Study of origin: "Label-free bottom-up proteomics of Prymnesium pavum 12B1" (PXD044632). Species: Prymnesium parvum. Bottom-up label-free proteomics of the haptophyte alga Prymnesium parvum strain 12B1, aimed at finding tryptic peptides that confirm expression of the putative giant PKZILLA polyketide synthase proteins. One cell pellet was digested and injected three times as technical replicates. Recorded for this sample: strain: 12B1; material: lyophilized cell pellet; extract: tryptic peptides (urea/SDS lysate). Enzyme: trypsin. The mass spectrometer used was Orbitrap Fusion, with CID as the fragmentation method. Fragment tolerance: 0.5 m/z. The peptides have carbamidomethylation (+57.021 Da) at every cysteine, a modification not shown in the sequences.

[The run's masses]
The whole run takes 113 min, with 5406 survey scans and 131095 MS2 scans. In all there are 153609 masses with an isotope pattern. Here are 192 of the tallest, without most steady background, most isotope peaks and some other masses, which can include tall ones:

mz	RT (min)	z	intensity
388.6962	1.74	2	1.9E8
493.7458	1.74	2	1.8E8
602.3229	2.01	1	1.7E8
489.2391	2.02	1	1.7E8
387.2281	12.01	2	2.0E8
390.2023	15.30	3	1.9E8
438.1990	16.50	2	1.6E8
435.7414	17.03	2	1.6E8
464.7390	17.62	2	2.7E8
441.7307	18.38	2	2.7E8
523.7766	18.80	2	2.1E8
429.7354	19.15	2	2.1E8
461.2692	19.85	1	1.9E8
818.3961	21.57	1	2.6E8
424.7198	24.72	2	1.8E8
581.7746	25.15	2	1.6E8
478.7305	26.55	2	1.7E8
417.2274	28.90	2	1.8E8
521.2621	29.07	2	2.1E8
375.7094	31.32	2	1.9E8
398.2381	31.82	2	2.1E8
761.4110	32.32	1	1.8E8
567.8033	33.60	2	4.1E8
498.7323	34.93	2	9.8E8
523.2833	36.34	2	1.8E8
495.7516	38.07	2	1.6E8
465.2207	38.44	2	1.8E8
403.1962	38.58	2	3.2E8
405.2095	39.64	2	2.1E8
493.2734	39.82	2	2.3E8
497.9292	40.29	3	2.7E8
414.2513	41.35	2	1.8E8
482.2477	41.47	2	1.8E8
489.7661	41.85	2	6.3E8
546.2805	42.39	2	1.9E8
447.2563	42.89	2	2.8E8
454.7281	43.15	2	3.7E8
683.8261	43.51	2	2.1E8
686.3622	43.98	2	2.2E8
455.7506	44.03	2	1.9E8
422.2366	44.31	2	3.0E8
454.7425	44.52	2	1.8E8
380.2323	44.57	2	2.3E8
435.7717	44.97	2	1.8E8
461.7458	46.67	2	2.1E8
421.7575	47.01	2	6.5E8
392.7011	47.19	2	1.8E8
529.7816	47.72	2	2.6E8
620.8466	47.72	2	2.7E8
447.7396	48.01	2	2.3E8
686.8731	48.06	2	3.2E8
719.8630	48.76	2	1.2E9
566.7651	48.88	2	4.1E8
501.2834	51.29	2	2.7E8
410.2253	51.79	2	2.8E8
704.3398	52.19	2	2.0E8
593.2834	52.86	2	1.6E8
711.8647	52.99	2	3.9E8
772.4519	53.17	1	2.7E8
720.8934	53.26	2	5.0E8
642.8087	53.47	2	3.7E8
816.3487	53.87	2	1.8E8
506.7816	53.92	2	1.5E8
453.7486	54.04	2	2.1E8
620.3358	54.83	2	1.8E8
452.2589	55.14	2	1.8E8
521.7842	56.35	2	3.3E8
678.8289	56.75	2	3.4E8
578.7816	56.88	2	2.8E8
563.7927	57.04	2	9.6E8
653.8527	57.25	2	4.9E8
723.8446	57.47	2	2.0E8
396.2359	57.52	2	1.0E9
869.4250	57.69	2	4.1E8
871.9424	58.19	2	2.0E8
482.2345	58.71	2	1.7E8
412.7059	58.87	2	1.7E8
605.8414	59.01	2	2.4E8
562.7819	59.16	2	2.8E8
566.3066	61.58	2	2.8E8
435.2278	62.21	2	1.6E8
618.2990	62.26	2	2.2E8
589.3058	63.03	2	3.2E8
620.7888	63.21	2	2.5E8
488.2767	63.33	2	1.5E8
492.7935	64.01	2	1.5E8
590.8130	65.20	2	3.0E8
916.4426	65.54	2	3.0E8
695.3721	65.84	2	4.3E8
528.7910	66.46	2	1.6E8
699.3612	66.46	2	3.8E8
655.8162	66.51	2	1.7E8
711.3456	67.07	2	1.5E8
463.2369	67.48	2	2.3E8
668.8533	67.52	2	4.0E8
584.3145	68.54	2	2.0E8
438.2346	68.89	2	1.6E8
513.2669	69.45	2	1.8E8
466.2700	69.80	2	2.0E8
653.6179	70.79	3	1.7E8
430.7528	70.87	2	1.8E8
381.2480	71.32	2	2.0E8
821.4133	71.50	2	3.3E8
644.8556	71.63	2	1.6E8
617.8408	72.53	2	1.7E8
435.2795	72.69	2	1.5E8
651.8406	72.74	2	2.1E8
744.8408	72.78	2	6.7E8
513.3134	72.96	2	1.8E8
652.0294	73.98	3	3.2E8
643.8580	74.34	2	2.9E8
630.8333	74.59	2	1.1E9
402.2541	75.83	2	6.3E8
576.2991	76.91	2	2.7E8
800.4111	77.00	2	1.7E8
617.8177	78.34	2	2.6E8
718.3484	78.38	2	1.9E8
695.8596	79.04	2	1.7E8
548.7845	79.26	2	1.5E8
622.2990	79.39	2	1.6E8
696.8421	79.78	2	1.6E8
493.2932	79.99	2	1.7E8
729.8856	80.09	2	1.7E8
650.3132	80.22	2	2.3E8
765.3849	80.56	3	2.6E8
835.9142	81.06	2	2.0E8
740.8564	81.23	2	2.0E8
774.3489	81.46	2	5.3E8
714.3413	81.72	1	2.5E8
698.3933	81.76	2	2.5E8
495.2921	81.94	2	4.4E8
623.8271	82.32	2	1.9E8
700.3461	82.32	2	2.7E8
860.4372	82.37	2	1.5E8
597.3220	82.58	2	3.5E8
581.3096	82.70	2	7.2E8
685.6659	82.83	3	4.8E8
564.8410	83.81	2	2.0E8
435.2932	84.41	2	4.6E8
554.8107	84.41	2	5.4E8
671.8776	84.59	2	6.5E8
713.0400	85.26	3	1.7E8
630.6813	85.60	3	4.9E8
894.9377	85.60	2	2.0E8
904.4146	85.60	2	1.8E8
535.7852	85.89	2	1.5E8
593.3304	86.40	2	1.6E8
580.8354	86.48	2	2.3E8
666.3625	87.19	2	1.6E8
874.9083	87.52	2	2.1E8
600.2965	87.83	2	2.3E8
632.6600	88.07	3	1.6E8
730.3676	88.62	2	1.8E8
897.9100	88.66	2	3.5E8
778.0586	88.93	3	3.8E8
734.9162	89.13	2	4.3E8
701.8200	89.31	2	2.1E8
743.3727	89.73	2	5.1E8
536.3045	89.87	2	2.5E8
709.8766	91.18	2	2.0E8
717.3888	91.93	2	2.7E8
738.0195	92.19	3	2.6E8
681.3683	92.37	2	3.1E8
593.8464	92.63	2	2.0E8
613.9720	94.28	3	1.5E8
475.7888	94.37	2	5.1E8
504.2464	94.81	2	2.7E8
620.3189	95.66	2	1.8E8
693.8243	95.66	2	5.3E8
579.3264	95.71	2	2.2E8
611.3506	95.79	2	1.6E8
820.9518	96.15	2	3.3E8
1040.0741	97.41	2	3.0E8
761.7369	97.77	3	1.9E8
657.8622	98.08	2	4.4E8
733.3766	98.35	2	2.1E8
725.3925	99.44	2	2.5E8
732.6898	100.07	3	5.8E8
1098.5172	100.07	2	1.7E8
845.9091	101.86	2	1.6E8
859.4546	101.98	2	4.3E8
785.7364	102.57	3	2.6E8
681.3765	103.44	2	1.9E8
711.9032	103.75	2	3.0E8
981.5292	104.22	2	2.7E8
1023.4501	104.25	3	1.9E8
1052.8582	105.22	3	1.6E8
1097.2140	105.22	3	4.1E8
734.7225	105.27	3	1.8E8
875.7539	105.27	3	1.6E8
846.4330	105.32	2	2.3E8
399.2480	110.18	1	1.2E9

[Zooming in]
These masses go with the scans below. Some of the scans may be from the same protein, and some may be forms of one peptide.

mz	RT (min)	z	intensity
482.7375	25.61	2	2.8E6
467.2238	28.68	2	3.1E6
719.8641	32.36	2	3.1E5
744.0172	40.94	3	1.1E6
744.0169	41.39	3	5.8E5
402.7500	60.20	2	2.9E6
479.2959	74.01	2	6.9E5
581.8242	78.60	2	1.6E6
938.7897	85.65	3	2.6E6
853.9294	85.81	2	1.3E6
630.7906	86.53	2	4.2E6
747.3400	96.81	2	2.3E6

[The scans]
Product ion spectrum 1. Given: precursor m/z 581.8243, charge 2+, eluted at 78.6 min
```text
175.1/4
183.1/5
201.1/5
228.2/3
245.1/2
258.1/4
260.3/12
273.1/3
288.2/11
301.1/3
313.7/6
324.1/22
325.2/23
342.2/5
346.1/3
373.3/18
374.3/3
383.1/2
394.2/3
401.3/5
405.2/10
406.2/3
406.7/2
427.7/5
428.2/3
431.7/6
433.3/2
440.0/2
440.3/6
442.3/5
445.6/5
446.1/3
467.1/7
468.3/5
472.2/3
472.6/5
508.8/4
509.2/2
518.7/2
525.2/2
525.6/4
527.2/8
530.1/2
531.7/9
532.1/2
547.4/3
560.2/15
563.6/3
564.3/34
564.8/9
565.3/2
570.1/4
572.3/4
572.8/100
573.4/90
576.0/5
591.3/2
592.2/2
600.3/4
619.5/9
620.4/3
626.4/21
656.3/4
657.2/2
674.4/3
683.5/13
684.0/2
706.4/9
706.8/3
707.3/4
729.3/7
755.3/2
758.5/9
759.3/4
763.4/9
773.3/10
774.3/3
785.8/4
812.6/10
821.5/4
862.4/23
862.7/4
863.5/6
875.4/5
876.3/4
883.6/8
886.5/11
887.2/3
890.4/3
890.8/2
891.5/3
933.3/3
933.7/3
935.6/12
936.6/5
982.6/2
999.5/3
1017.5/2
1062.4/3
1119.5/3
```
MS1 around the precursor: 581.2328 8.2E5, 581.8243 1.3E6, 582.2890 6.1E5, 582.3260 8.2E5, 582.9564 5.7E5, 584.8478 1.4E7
Peak labels: 260.3: y2+ +LK, 373.3: y3+ +I, 619.5: y5+ +FV, 706.4: y6+ +S, 821.5: y7+ +D, 935.6: y8+ +N, 228.2: b2+ +QV, 342.2: b3+ +N, 324.1: b3-H2O+, 325.2: b3-NH3+, 440.3: b4-NH3+, 527.2: b5-NH3+, 674.4: b6-NH3+, 773.3: b7-NH3+, 886.5: b8-NH3+, 572.8: p-H2O++, 374.3: y3+ 13C, 620.4: y5+ 13C, 774.3: b7-NH3+ 13C, 936.6: y8+ 13C
Assignment: QVNDSFVILK
Probability correct: 95%
From: Glutathione S-transferase (AB1Y20_012678, A0AB34IKZ8)

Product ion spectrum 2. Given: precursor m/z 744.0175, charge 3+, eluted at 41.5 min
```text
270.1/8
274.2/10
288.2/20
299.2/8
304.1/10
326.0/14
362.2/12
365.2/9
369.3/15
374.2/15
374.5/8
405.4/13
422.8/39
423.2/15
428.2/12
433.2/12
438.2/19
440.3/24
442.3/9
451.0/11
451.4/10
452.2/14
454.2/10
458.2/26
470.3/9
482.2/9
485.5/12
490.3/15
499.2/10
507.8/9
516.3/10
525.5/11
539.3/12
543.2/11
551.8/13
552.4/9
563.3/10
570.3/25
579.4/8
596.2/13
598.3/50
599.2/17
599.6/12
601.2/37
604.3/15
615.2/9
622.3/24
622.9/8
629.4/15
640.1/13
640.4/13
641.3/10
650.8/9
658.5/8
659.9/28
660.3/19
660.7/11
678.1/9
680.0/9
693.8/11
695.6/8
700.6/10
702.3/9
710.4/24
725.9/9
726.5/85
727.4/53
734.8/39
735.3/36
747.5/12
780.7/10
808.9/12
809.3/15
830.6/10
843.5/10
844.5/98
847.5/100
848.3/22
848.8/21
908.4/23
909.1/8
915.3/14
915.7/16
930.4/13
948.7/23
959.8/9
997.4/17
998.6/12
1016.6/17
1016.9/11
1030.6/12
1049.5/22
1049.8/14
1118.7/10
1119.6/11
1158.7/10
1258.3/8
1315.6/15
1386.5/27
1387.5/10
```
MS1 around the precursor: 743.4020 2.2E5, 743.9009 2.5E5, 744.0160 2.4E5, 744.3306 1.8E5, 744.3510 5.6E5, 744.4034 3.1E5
Peak labels: 440.3: y3+ +HQR, 747.5: y6+ +PPL, 844.5: y7+ +P, 422.8: y7++, 915.7: y8+ +A, 1030.6: y9+ +D, 780.7: y15++, 808.9: y16++ +G, 908.4: y19++ +GAA, 1016.6: y21++ +SE, 543.2: b6+, 507.8: b12++, 601.2: b14++ +DA, 1315.6: b15+ +D, 658.5: b15++, 1386.5: b16+ +A, 693.8: b16++, 454.2: b5-H2O+, 1387.5: b16+ 13C
Assignment: TPSEGAAGGQSADADAPPPLHQR
Probability correct: 99%
From: Tim44-like domain-containing protein (AB1Y20_004912, A0AB34IYE8)

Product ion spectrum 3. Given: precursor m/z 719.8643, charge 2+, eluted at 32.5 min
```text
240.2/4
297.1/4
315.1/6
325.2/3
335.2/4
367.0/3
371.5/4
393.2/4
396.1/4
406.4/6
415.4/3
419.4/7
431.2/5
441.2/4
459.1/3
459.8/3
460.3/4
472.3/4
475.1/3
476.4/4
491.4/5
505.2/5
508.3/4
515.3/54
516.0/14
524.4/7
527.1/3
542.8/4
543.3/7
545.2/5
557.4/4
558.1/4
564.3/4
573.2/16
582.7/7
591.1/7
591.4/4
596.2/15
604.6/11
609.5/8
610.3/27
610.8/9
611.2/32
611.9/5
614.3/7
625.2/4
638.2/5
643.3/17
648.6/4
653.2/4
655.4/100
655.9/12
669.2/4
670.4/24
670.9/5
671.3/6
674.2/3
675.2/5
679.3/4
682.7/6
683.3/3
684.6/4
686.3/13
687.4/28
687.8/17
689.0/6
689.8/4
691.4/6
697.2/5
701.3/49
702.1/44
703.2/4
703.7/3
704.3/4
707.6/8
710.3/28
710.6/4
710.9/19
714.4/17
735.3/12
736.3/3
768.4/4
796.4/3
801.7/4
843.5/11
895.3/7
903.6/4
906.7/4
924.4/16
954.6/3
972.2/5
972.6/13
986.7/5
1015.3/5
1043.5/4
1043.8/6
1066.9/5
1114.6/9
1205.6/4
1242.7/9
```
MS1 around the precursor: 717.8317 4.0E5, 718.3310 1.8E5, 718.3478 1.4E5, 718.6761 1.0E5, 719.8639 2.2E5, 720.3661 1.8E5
Peak labels: 515.3: y5+, 643.3: y6+ +Q, 714.4: y7+ +A, 843.5: y8+ +E, 972.6: y9+ +E, 1043.5: y10+ +A, 1114.6: y11+ +A, 1242.7: y12+ +Q, 670.4: y13++ +P, 325.2: b3+ +VPQ, 396.1: b4+ +A, 596.2: b6+ +AE, 796.4: b8+ +EA, 924.4: b9+ +Q, 710.9: p-H2O++
Assignment: VPQAAEEAQPAATR
Probability correct: 99%
From: Rieske domain-containing protein (AB1Y20_001706, A0AB34K9F2)

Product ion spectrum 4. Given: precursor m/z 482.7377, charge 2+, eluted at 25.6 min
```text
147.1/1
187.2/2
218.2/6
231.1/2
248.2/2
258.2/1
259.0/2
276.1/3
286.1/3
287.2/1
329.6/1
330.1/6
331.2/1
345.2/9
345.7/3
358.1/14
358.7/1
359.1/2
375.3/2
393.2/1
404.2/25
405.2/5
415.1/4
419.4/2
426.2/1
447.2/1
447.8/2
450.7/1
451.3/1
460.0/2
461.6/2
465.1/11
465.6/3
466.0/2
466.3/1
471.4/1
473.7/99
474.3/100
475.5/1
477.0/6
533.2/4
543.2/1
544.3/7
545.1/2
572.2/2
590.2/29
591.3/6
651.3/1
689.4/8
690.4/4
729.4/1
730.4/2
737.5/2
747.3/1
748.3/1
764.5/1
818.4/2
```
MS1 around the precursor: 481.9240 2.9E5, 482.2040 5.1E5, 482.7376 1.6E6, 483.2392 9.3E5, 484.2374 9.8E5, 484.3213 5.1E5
Peak labels: 218.2: y2+ +AK, 404.2: y4+ +GE, 533.2: y5+ +E, 590.2: y6+ +G, 689.4: y7+ +V, 345.2: y7++, 276.1: b2+ +QF, 330.1: y3-NH3+, 259.0: b2-NH3+, 358.1: b3-NH3+, 415.1: b4-NH3+, 544.3: b5-NH3+, 248.2: a2+, 473.7: p-H2O++, 405.2: y4+ 13C, 545.1: b5-NH3+ 13C, 591.3: y6+ 13C, 690.4: y7+ 13C
Assignment: QFVGEGEAK
Probability correct: 99%
From: Tim44-like domain-containing protein (AB1Y20_004912, A0AB34IYE8)

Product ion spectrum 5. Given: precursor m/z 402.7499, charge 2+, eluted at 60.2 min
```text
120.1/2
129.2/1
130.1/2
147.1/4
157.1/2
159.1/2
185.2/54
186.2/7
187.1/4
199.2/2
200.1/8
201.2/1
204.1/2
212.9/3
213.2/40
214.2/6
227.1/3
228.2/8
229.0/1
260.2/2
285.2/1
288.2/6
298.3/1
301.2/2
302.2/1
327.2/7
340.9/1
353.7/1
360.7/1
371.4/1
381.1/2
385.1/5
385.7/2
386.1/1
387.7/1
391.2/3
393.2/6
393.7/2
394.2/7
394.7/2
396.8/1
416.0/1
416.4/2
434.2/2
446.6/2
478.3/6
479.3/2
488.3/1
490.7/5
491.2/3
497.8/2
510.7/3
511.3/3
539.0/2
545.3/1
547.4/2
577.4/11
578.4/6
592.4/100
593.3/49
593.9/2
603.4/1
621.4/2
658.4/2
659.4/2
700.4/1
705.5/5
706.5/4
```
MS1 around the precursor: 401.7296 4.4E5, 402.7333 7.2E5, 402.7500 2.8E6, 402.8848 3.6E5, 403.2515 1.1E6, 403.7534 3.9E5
Peak labels: 147.1: y1+ +K, 478.3: y4+ +AFL, 592.4: y5+ +N, 705.5: y6+ +I, 213.2: b2+ +VI, 327.2: b3+ +N, 185.2: a2+, 479.3: y4+ 13C, 593.3: y5+ 13C
Assignment: VINAFLK
Probability correct: 90%
From: Tim44-like domain-containing protein (AB1Y20_004912, A0AB34IYE8)

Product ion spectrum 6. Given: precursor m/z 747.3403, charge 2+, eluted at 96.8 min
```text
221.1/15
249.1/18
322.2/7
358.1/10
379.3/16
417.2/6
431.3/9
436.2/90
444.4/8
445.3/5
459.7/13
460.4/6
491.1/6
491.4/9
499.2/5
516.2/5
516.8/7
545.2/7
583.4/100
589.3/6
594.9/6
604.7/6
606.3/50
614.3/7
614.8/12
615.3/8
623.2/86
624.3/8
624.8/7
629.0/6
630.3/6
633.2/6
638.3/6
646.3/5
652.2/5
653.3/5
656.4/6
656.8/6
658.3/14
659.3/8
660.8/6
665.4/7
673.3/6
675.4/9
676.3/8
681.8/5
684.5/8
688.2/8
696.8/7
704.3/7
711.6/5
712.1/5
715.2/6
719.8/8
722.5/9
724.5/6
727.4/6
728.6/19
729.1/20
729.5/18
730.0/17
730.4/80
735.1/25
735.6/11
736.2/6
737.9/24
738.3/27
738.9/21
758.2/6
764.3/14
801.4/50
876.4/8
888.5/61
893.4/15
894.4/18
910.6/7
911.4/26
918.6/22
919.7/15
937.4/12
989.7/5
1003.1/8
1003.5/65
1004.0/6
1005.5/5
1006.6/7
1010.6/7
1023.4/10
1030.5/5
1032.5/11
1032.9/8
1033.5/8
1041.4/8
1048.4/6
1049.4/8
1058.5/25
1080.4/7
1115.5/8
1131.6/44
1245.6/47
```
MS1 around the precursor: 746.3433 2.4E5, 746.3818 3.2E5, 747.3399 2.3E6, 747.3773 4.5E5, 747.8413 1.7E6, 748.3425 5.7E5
Peak labels: 322.2: y2+ +FR, 379.3: y3+ +G, 436.2: y4+ +G, 583.4: y5+ +F, 730.4: y6+ +F, 801.4: y7+ +A, 888.5: y8+ +S, 1003.5: y9+ +D, 1131.6: y10+ +Q, 1245.6: y11+ +N, 623.2: y11++, 696.8: y12++ +F, 249.1: b2+ +TF, 606.3: b5+ +NQD, 764.3: b7+ +SA, 911.4: b8+ +F, 1058.5: b9+ +F, 1115.5: b10+ +G, 589.3: b5-NH3+, 893.4: b8-H2O+, 894.4: b8-NH3+, 1041.4: b9-NH3+, 221.1: a2+, 1030.5: a9+, 738.3: p-H2O++
Assignment: TFNQDSAFFGGFR
Probability correct: 99%
From: Tim44-like domain-containing protein (AB1Y20_004912, A0AB34IYE8)

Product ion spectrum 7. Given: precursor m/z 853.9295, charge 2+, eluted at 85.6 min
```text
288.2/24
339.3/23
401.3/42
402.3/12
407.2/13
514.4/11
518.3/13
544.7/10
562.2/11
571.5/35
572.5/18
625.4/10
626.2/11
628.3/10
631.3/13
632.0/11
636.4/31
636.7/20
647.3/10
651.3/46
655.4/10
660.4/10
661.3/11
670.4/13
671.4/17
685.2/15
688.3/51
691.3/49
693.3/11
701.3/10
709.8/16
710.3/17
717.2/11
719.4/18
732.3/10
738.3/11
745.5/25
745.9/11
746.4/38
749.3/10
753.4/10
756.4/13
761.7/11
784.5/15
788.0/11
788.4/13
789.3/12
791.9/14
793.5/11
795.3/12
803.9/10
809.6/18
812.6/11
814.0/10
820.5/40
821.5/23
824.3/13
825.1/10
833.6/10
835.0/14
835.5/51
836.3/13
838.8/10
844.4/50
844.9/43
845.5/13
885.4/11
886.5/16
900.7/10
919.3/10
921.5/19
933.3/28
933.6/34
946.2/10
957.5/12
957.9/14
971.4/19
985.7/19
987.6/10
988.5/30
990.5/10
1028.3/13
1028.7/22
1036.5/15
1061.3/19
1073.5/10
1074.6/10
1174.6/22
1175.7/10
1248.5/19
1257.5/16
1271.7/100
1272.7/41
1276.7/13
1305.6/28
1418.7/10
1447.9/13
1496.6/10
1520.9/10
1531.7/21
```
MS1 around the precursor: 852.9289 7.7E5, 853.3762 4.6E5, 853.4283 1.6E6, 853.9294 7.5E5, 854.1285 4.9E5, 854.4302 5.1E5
Peak labels: 562.2: y4+, 691.3: y5+ +E, 820.5: y6+ +E, 933.6: y7+ +L, 1174.6: y9+ +LK, 1271.7: y10+ +P, 636.4: y10++, 1418.7: y11+ +F, 288.2: b3+ +SEA, 886.5: b8+, 1531.7: b13+, 756.4: b7-NH3+, 407.2: a4+, 745.5: y12++ or a7+, 844.4: p-H2O++, 821.5: y6+ 13C, 1175.7: y9+ 13C, 1272.7: y10+ 13C
Assignment: SEAFPLKLEECLNR selected as M+1
Probability correct: 99%
From: Transmembrane protein 242 (AB1Y20_000920, A0AB34K6A3)

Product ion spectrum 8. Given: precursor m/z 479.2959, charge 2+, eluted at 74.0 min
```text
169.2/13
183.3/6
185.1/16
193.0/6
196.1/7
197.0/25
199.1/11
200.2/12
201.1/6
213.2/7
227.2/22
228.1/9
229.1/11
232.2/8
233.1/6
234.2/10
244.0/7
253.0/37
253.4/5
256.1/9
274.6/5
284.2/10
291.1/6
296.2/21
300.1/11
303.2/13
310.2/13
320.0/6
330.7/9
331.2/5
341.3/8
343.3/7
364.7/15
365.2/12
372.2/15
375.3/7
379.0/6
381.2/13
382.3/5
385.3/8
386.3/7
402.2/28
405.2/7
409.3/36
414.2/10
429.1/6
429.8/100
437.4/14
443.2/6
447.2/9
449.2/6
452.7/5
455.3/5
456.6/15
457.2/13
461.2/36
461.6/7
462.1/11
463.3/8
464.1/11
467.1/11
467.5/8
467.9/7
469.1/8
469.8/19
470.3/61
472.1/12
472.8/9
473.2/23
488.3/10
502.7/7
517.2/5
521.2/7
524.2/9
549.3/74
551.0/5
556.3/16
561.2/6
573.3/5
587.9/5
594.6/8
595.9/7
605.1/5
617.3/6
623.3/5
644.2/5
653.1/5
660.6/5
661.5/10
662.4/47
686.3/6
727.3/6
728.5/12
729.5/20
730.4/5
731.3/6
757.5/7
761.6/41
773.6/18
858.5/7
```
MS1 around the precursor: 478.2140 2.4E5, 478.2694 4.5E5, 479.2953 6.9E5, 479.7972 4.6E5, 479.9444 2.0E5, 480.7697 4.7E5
Peak labels: 232.2: y2+ +GR, 303.2: y3+ +A, 402.2: y4+ +V, 549.3: y5+ +F, 662.4: y6+ +I, 761.6: y7+ +V, 858.5: y8+ +P, 429.8: y8++, 197.0: b2+ +VP, 296.2: b3+ +V, 409.3: b4+ +I, 556.3: b5+ +F, 385.3: y4-NH3+, 169.2: a2+, 470.3: p-H2O++
Assignment: VPVIFVAGR
Probability correct: 99%
From: Glutathione S-transferase (AB1Y20_012678, A0AB34IKZ8)

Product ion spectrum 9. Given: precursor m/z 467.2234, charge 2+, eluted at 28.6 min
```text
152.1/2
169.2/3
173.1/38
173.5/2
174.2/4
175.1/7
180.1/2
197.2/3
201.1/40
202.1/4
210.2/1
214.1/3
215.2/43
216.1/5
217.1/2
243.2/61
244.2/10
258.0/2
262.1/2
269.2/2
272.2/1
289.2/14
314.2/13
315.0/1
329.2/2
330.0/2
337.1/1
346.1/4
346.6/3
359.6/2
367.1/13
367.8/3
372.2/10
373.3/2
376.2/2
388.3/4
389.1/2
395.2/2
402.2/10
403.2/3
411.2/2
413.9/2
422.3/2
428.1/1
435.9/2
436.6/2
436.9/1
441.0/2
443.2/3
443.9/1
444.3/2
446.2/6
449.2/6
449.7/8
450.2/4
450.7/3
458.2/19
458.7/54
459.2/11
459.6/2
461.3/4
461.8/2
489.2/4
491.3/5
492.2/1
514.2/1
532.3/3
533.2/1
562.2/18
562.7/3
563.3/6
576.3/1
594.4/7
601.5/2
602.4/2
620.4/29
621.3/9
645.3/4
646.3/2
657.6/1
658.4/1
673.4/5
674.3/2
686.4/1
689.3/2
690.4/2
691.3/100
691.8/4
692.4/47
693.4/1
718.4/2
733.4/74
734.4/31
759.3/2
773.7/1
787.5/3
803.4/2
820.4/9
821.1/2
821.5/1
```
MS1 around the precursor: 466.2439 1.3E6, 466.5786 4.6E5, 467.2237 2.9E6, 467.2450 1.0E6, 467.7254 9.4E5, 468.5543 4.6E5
Peak labels: 175.1: y1+ +R, 289.2: y2+ +N, 402.2: y3+ +L, 562.2: y4+ +C, 691.3: y5+ +E, 820.4: y6+ +E, 243.2: b2+ +LE, 372.2: b3+ +E, 532.3: b4+ +C, 645.3: b5+ +L, 759.3: b6+ +N, 673.4: y5-H2O+, 215.2: a2+, 458.7: p-H2O++, 373.3: b3+ 13C, 403.2: y3+ 13C, 533.2: b4+ 13C, 646.3: b5+ 13C
Assignment: LEECLNR
Probability correct: 99%
From: Transmembrane protein 242 (AB1Y20_000920, A0AB34K6A3)

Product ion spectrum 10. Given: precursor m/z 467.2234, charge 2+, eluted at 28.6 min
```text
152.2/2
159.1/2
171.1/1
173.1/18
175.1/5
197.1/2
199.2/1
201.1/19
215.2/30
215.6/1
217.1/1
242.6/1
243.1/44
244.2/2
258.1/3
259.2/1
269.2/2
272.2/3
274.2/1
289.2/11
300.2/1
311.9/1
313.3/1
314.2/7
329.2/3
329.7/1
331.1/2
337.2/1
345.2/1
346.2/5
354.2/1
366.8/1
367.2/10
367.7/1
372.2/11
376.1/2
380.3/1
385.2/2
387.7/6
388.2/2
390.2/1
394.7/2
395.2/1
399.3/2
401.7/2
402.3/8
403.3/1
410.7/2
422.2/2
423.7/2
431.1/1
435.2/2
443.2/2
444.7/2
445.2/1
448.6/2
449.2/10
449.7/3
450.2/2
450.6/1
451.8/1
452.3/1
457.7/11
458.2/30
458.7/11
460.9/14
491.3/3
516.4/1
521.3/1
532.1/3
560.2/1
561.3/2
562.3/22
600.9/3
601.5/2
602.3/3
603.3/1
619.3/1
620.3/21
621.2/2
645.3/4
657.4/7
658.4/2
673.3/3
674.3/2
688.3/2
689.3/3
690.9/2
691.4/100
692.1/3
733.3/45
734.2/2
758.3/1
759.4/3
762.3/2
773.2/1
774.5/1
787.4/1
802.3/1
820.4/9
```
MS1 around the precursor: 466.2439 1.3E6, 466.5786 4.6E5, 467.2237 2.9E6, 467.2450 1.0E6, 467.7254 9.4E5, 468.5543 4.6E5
The same precursor as scan 9 and at about the same time. Shared peaks include that scan's b5+, b6+, y1+, y2+, y3+, y4+, y5+ and y6+.
Peak labels: 175.1: y1+ +R, 289.2: y2+ +N, 402.3: y3+ +L, 562.3: y4+ +C, 691.4: y5+ +E, 346.2: y5++, 820.4: y6+ +E, 410.7: y6++, 243.1: b2+ +LE, 372.2: b3+ +E, 532.1: b4+ +C, 645.3: b5+ +L, 759.4: b6+ +N, 272.2: y2-NH3+, 673.3: y5-H2O+, 215.2: a2+, 458.2: p-H2O++, 403.3: y3+ 13C
Assignment: LEECLNR
Probability correct: 99%
From: Transmembrane protein 242 (AB1Y20_000920, A0AB34K6A3)

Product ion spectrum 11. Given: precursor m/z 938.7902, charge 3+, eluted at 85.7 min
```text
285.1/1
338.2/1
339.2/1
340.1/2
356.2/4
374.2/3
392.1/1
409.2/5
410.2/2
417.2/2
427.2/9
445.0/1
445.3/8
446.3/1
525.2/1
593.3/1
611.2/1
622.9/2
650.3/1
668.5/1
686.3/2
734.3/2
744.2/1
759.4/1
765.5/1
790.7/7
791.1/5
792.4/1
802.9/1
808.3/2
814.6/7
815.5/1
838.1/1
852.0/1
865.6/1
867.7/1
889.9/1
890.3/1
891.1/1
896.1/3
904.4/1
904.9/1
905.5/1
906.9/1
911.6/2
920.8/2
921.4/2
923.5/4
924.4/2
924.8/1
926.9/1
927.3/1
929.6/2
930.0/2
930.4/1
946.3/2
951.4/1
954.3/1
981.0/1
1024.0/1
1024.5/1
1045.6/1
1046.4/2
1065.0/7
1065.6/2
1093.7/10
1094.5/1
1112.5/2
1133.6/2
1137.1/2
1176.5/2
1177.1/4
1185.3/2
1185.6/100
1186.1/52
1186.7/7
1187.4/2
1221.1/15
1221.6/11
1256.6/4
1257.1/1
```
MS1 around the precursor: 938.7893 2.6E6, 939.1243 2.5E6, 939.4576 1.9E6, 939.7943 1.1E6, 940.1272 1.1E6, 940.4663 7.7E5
Peak labels: 923.5: y16++, 1065.0: y19++ +PAD, 1093.7: y20++ +G, 1137.1: y21++ +S, 791.1: y22+++ +P, 1221.1: y23++ +A, 814.6: y23+++, 1256.6: y24++ +A, 374.2: b5+, 686.3: b9+, 356.2: b5-H2O+, 427.2: b6-H2O+, 1185.6: y22++ or b14+
Assignment: GASSAAPSGPADSETNAVVVRPPSFWEK
Probability correct: 90%
From: Tim44-like domain-containing protein (AB1Y20_004912, A0AB34IYE8)

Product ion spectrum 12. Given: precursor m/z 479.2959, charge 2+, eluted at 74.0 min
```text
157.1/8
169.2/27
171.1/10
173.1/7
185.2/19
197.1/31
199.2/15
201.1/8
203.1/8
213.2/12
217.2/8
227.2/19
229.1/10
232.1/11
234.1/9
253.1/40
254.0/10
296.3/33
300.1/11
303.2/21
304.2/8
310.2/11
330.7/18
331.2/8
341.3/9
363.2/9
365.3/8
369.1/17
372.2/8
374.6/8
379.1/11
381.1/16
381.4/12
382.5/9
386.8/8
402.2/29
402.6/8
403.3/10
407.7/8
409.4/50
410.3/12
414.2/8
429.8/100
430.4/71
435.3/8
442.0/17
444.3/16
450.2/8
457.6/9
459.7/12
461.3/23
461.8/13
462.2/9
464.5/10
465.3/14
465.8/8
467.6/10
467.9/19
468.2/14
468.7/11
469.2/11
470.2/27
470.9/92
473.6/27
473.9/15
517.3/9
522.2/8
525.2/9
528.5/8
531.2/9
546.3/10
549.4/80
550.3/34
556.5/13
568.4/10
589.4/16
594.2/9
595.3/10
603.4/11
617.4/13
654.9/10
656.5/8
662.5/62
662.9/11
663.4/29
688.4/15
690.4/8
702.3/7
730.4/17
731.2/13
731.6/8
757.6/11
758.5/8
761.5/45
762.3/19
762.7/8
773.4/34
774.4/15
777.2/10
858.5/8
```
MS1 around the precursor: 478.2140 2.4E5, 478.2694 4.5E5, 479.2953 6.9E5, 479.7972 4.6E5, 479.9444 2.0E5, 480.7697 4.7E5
The same precursor as scan 8 and at about the same time. Recurring here: that scan's y2+, y3+, y4+, y5+, y6+, y7+, y8+ and y8++.
Peak labels: 232.1: y2+ +GR, 303.2: y3+ +A, 402.2: y4+ +V, 549.4: y5+ +F, 662.5: y6+ +I, 761.5: y7+ +V, 858.5: y8+ +P, 429.8: y8++, 197.1: b2+ +VP, 296.3: b3+ +V, 409.4: b4+ +I, 556.5: b5+ +F, 157.1: y1-H2O+, 169.2: a2+, 410.3: b4+ 13C, 550.3: y5+ 13C
Assignment: VPVIFVAGR
Probability correct: 99%
From: Glutathione S-transferase (AB1Y20_012678, A0AB34IKZ8)

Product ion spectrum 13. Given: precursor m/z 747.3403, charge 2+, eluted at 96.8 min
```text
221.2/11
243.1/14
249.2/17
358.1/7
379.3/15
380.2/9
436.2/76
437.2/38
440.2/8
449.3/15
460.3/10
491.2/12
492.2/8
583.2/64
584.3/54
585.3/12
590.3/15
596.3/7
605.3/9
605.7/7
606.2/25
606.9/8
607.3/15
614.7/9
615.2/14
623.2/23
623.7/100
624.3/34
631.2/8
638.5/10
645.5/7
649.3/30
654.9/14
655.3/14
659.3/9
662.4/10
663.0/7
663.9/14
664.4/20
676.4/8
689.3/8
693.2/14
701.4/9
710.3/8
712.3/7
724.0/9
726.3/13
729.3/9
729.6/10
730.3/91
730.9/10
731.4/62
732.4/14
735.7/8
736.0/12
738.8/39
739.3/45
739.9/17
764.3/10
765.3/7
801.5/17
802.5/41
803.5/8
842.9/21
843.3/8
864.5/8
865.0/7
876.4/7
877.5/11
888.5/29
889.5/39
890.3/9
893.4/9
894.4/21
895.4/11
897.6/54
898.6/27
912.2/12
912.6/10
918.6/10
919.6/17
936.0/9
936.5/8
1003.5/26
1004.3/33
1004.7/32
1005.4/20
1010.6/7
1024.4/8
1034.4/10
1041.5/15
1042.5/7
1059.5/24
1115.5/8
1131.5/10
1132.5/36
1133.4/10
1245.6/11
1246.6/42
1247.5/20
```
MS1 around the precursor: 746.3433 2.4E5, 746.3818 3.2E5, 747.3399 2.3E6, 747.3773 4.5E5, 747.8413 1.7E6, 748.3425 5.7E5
Same precursor as scan 6 and at about the same time. Recurring here: that scan's y4+, y5+, y6+, y7+, y8+, y9+, y10+ and y11+.
Peak labels: 379.3: y3+ +GFR, 436.2: y4+ +G, 583.2: y5+ +F, 730.3: y6+ +F, 801.5: y7+ +A, 888.5: y8+ +S, 1003.5: y9+ +D, 1131.5: y10+ +Q, 1245.6: y11+ +N, 623.7: y11++, 249.2: b2+ +TF, 491.2: b4+ +NQ, 606.2: b5+ +D, 693.2: b6+ +S, 764.3: b7+ +A, 1115.5: b10+ +FFG, 712.3: y6-H2O+, 893.4: b8-H2O+, 894.4: b8-NH3+, 1041.5: b9-NH3+, 221.2: a2+, 739.3: p-NH3++, 895.4: b8-NH3+ 13C, 1042.5: b9-NH3+ 13C
Assignment: TFNQDSAFFGGFR
Probability correct: 99%
From: Tim44-like domain-containing protein (AB1Y20_004912, A0AB34IYE8)

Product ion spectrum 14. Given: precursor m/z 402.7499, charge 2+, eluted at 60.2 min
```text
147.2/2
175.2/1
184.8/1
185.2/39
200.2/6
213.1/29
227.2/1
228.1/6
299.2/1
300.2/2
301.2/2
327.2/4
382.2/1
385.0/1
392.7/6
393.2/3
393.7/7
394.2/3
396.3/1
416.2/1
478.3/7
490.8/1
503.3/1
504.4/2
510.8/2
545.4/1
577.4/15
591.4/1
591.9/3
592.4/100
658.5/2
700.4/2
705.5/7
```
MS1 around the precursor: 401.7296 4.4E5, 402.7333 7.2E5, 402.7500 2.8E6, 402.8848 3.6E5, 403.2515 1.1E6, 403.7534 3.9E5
Same precursor as scan 5 and at about the same time. The peaks in common include that scan's b2+, b3+, y1+, y4+, y5+ and y6+.
Peak labels: 147.2: y1+ +K, 478.3: y4+ +AFL, 592.4: y5+ +N, 705.5: y6+ +I, 213.1: b2+ +VI, 327.2: b3+ +N, 545.4: b5+ +AF, 185.2: a2+, 393.7: p-H2O++
Assignment: VINAFLK
Probability correct: 98%
From: Tim44-like domain-containing protein (AB1Y20_004912, A0AB34IYE8)

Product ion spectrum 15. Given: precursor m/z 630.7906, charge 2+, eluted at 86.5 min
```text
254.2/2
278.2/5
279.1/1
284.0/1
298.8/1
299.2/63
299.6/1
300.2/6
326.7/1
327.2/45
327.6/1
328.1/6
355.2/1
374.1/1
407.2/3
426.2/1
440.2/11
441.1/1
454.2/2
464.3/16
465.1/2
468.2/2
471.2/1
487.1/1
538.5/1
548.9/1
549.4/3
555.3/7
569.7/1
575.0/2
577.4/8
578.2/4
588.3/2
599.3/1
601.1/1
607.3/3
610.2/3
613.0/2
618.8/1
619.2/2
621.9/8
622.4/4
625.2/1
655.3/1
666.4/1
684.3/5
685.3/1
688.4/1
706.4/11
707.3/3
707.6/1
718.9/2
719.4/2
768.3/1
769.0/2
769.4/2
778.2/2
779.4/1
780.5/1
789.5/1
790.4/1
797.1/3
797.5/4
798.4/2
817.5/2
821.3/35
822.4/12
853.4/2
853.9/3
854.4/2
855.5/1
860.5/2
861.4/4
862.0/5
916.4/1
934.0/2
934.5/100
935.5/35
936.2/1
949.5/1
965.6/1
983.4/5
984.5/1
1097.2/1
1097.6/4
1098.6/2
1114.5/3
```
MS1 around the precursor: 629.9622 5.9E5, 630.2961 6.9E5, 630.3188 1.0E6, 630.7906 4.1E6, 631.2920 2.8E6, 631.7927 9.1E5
Peak labels: 278.2: y2+ +MK, 407.2: y3+ +E, 464.3: y4+ +G, 577.4: y5+ +L, 706.4: y6+ +E, 821.3: y7+ +D, 934.5: y8+ +L, 1097.6: y9+ +Y, 549.4: y9++, 327.2: b2+ +YY, 440.2: b3+ +L, 555.3: b4+ +D, 684.3: b5+ +E, 797.5: b6+ +L, 854.4: b7+ +G, 983.4: b8+ +E, 1114.5: b9+ +M, 299.2: a2+, 621.9: p-H2O++, 441.1: b3+ 13C, 465.1: y4+ 13C, 578.2: y5+ 13C, 685.3: b5+ 13C, 707.3: y6+ 13C, 798.4: b6+ 13C, 822.4: y7+ 13C, 855.5: b7+ 13C, 935.5: y8+ 13C, 984.5: b8+ 13C, 1098.6: y9+ 13C
Assignment: YYLDELGEMK
Probability correct: 99%
From: Transmembrane protein 242 (AB1Y20_000920, A0AB34K6A3)

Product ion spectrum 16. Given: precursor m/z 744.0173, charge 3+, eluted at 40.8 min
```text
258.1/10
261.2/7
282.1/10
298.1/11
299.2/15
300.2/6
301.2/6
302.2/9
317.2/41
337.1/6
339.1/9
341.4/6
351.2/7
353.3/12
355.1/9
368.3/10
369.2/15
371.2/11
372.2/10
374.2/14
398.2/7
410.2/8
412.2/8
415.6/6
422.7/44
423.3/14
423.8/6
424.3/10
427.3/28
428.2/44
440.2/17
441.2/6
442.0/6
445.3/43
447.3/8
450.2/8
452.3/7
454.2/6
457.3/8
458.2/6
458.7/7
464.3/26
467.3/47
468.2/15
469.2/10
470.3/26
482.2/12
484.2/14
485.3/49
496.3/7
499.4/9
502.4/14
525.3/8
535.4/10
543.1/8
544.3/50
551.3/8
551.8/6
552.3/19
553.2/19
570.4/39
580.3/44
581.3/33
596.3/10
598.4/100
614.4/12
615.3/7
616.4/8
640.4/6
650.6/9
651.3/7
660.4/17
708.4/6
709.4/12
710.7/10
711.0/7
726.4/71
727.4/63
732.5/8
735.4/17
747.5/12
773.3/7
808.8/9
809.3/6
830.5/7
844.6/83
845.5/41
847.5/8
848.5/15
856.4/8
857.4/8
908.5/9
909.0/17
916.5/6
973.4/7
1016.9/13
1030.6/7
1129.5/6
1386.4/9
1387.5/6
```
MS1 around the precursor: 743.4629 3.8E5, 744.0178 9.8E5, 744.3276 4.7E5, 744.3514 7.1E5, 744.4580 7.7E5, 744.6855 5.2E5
Same precursor as scan 2. Shared peaks include scan 2's b16+, y3+, y6+, y7++, y9+, y16++, y19++ and y21++.
Peak labels: 440.2: y3+ +HQR, 650.6: y5+ +PL, 747.5: y6+ +P, 374.2: y6++, 422.7: y7++ +P, 1030.6: y9+ +DA, 551.3: y10++ +A, 808.8: y16++, 908.5: y19++ +GAA, 1016.9: y21++ +SE, 543.1: b6+, 614.4: b7+ +A, 856.4: b10+ +GGQ, 1129.5: b13+ +SAD, 1386.4: b16+ +ADA, 454.2: b5-H2O+, 525.3: b6-H2O+, 596.3: b7-H2O+, 830.5: b19-H2O++, 258.1: a3+, 844.6: y7+ or y17++, 441.2: y3+ 13C, 1387.5: b16+ 13C
Assignment: TPSEGAAGGQSADADAPPPLHQR
Probability correct: 99%
From: Tim44-like domain-containing protein (AB1Y20_004912, A0AB34IYE8)

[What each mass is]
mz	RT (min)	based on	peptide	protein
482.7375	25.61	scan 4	QFVGEGEAK	Tim44-like domain-containing protein (A0AB34IYE8)
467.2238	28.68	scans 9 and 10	LEECLNR	Transmembrane protein 242 (A0AB34K6A3)
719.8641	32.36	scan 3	VPQAAEEAQPAATR	Rieske domain-containing protein (A0AB34K9F2)
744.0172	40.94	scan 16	TPSEGAAGGQSADADAPPPLHQR	Tim44-like domain-containing protein (A0AB34IYE8)
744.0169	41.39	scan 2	TPSEGAAGGQSADADAPPPLHQR	Tim44-like domain-containing protein (A0AB34IYE8)
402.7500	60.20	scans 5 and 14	VINAFLK	Tim44-like domain-containing protein (A0AB34IYE8)
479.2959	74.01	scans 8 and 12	VPVIFVAGR	Glutathione S-transferase (A0AB34IKZ8)
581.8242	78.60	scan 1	QVNDSFVILK	Glutathione S-transferase (A0AB34IKZ8)
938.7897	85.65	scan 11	GASSAAPSGPADSETNAVVVRPPSFWEK	Tim44-like domain-containing protein (A0AB34IYE8)
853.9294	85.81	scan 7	SEAFPLKLEECLNR selected as M+1	Transmembrane protein 242 (A0AB34K6A3)
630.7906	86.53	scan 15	YYLDELGEMK	Transmembrane protein 242 (A0AB34K6A3)
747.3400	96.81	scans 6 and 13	TFNQDSAFFGGFR	Tim44-like domain-containing protein (A0AB34IYE8)

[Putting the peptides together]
- Scans 1, 8 and 12: 2 peptides of Glutathione S-transferase (AB1Y20_012678, A0AB34IKZ8). These scans cover residues 74-92 of its 248 residues.
- Scans 2, 4, 5, 6, 11, 13, 14 and 16: 5 peptides of Tim44-like domain-containing protein (AB1Y20_004912, A0AB34IYE8). These scans cover residues 76-84, 98-120, 142-182 and 239-245 of its 364 residues.
- Scans 7, 9, 10 and 15: 3 peptides of Transmembrane protein 242 (AB1Y20_000920, A0AB34K6A3). These scans cover residues 181-204 of its 204 residues.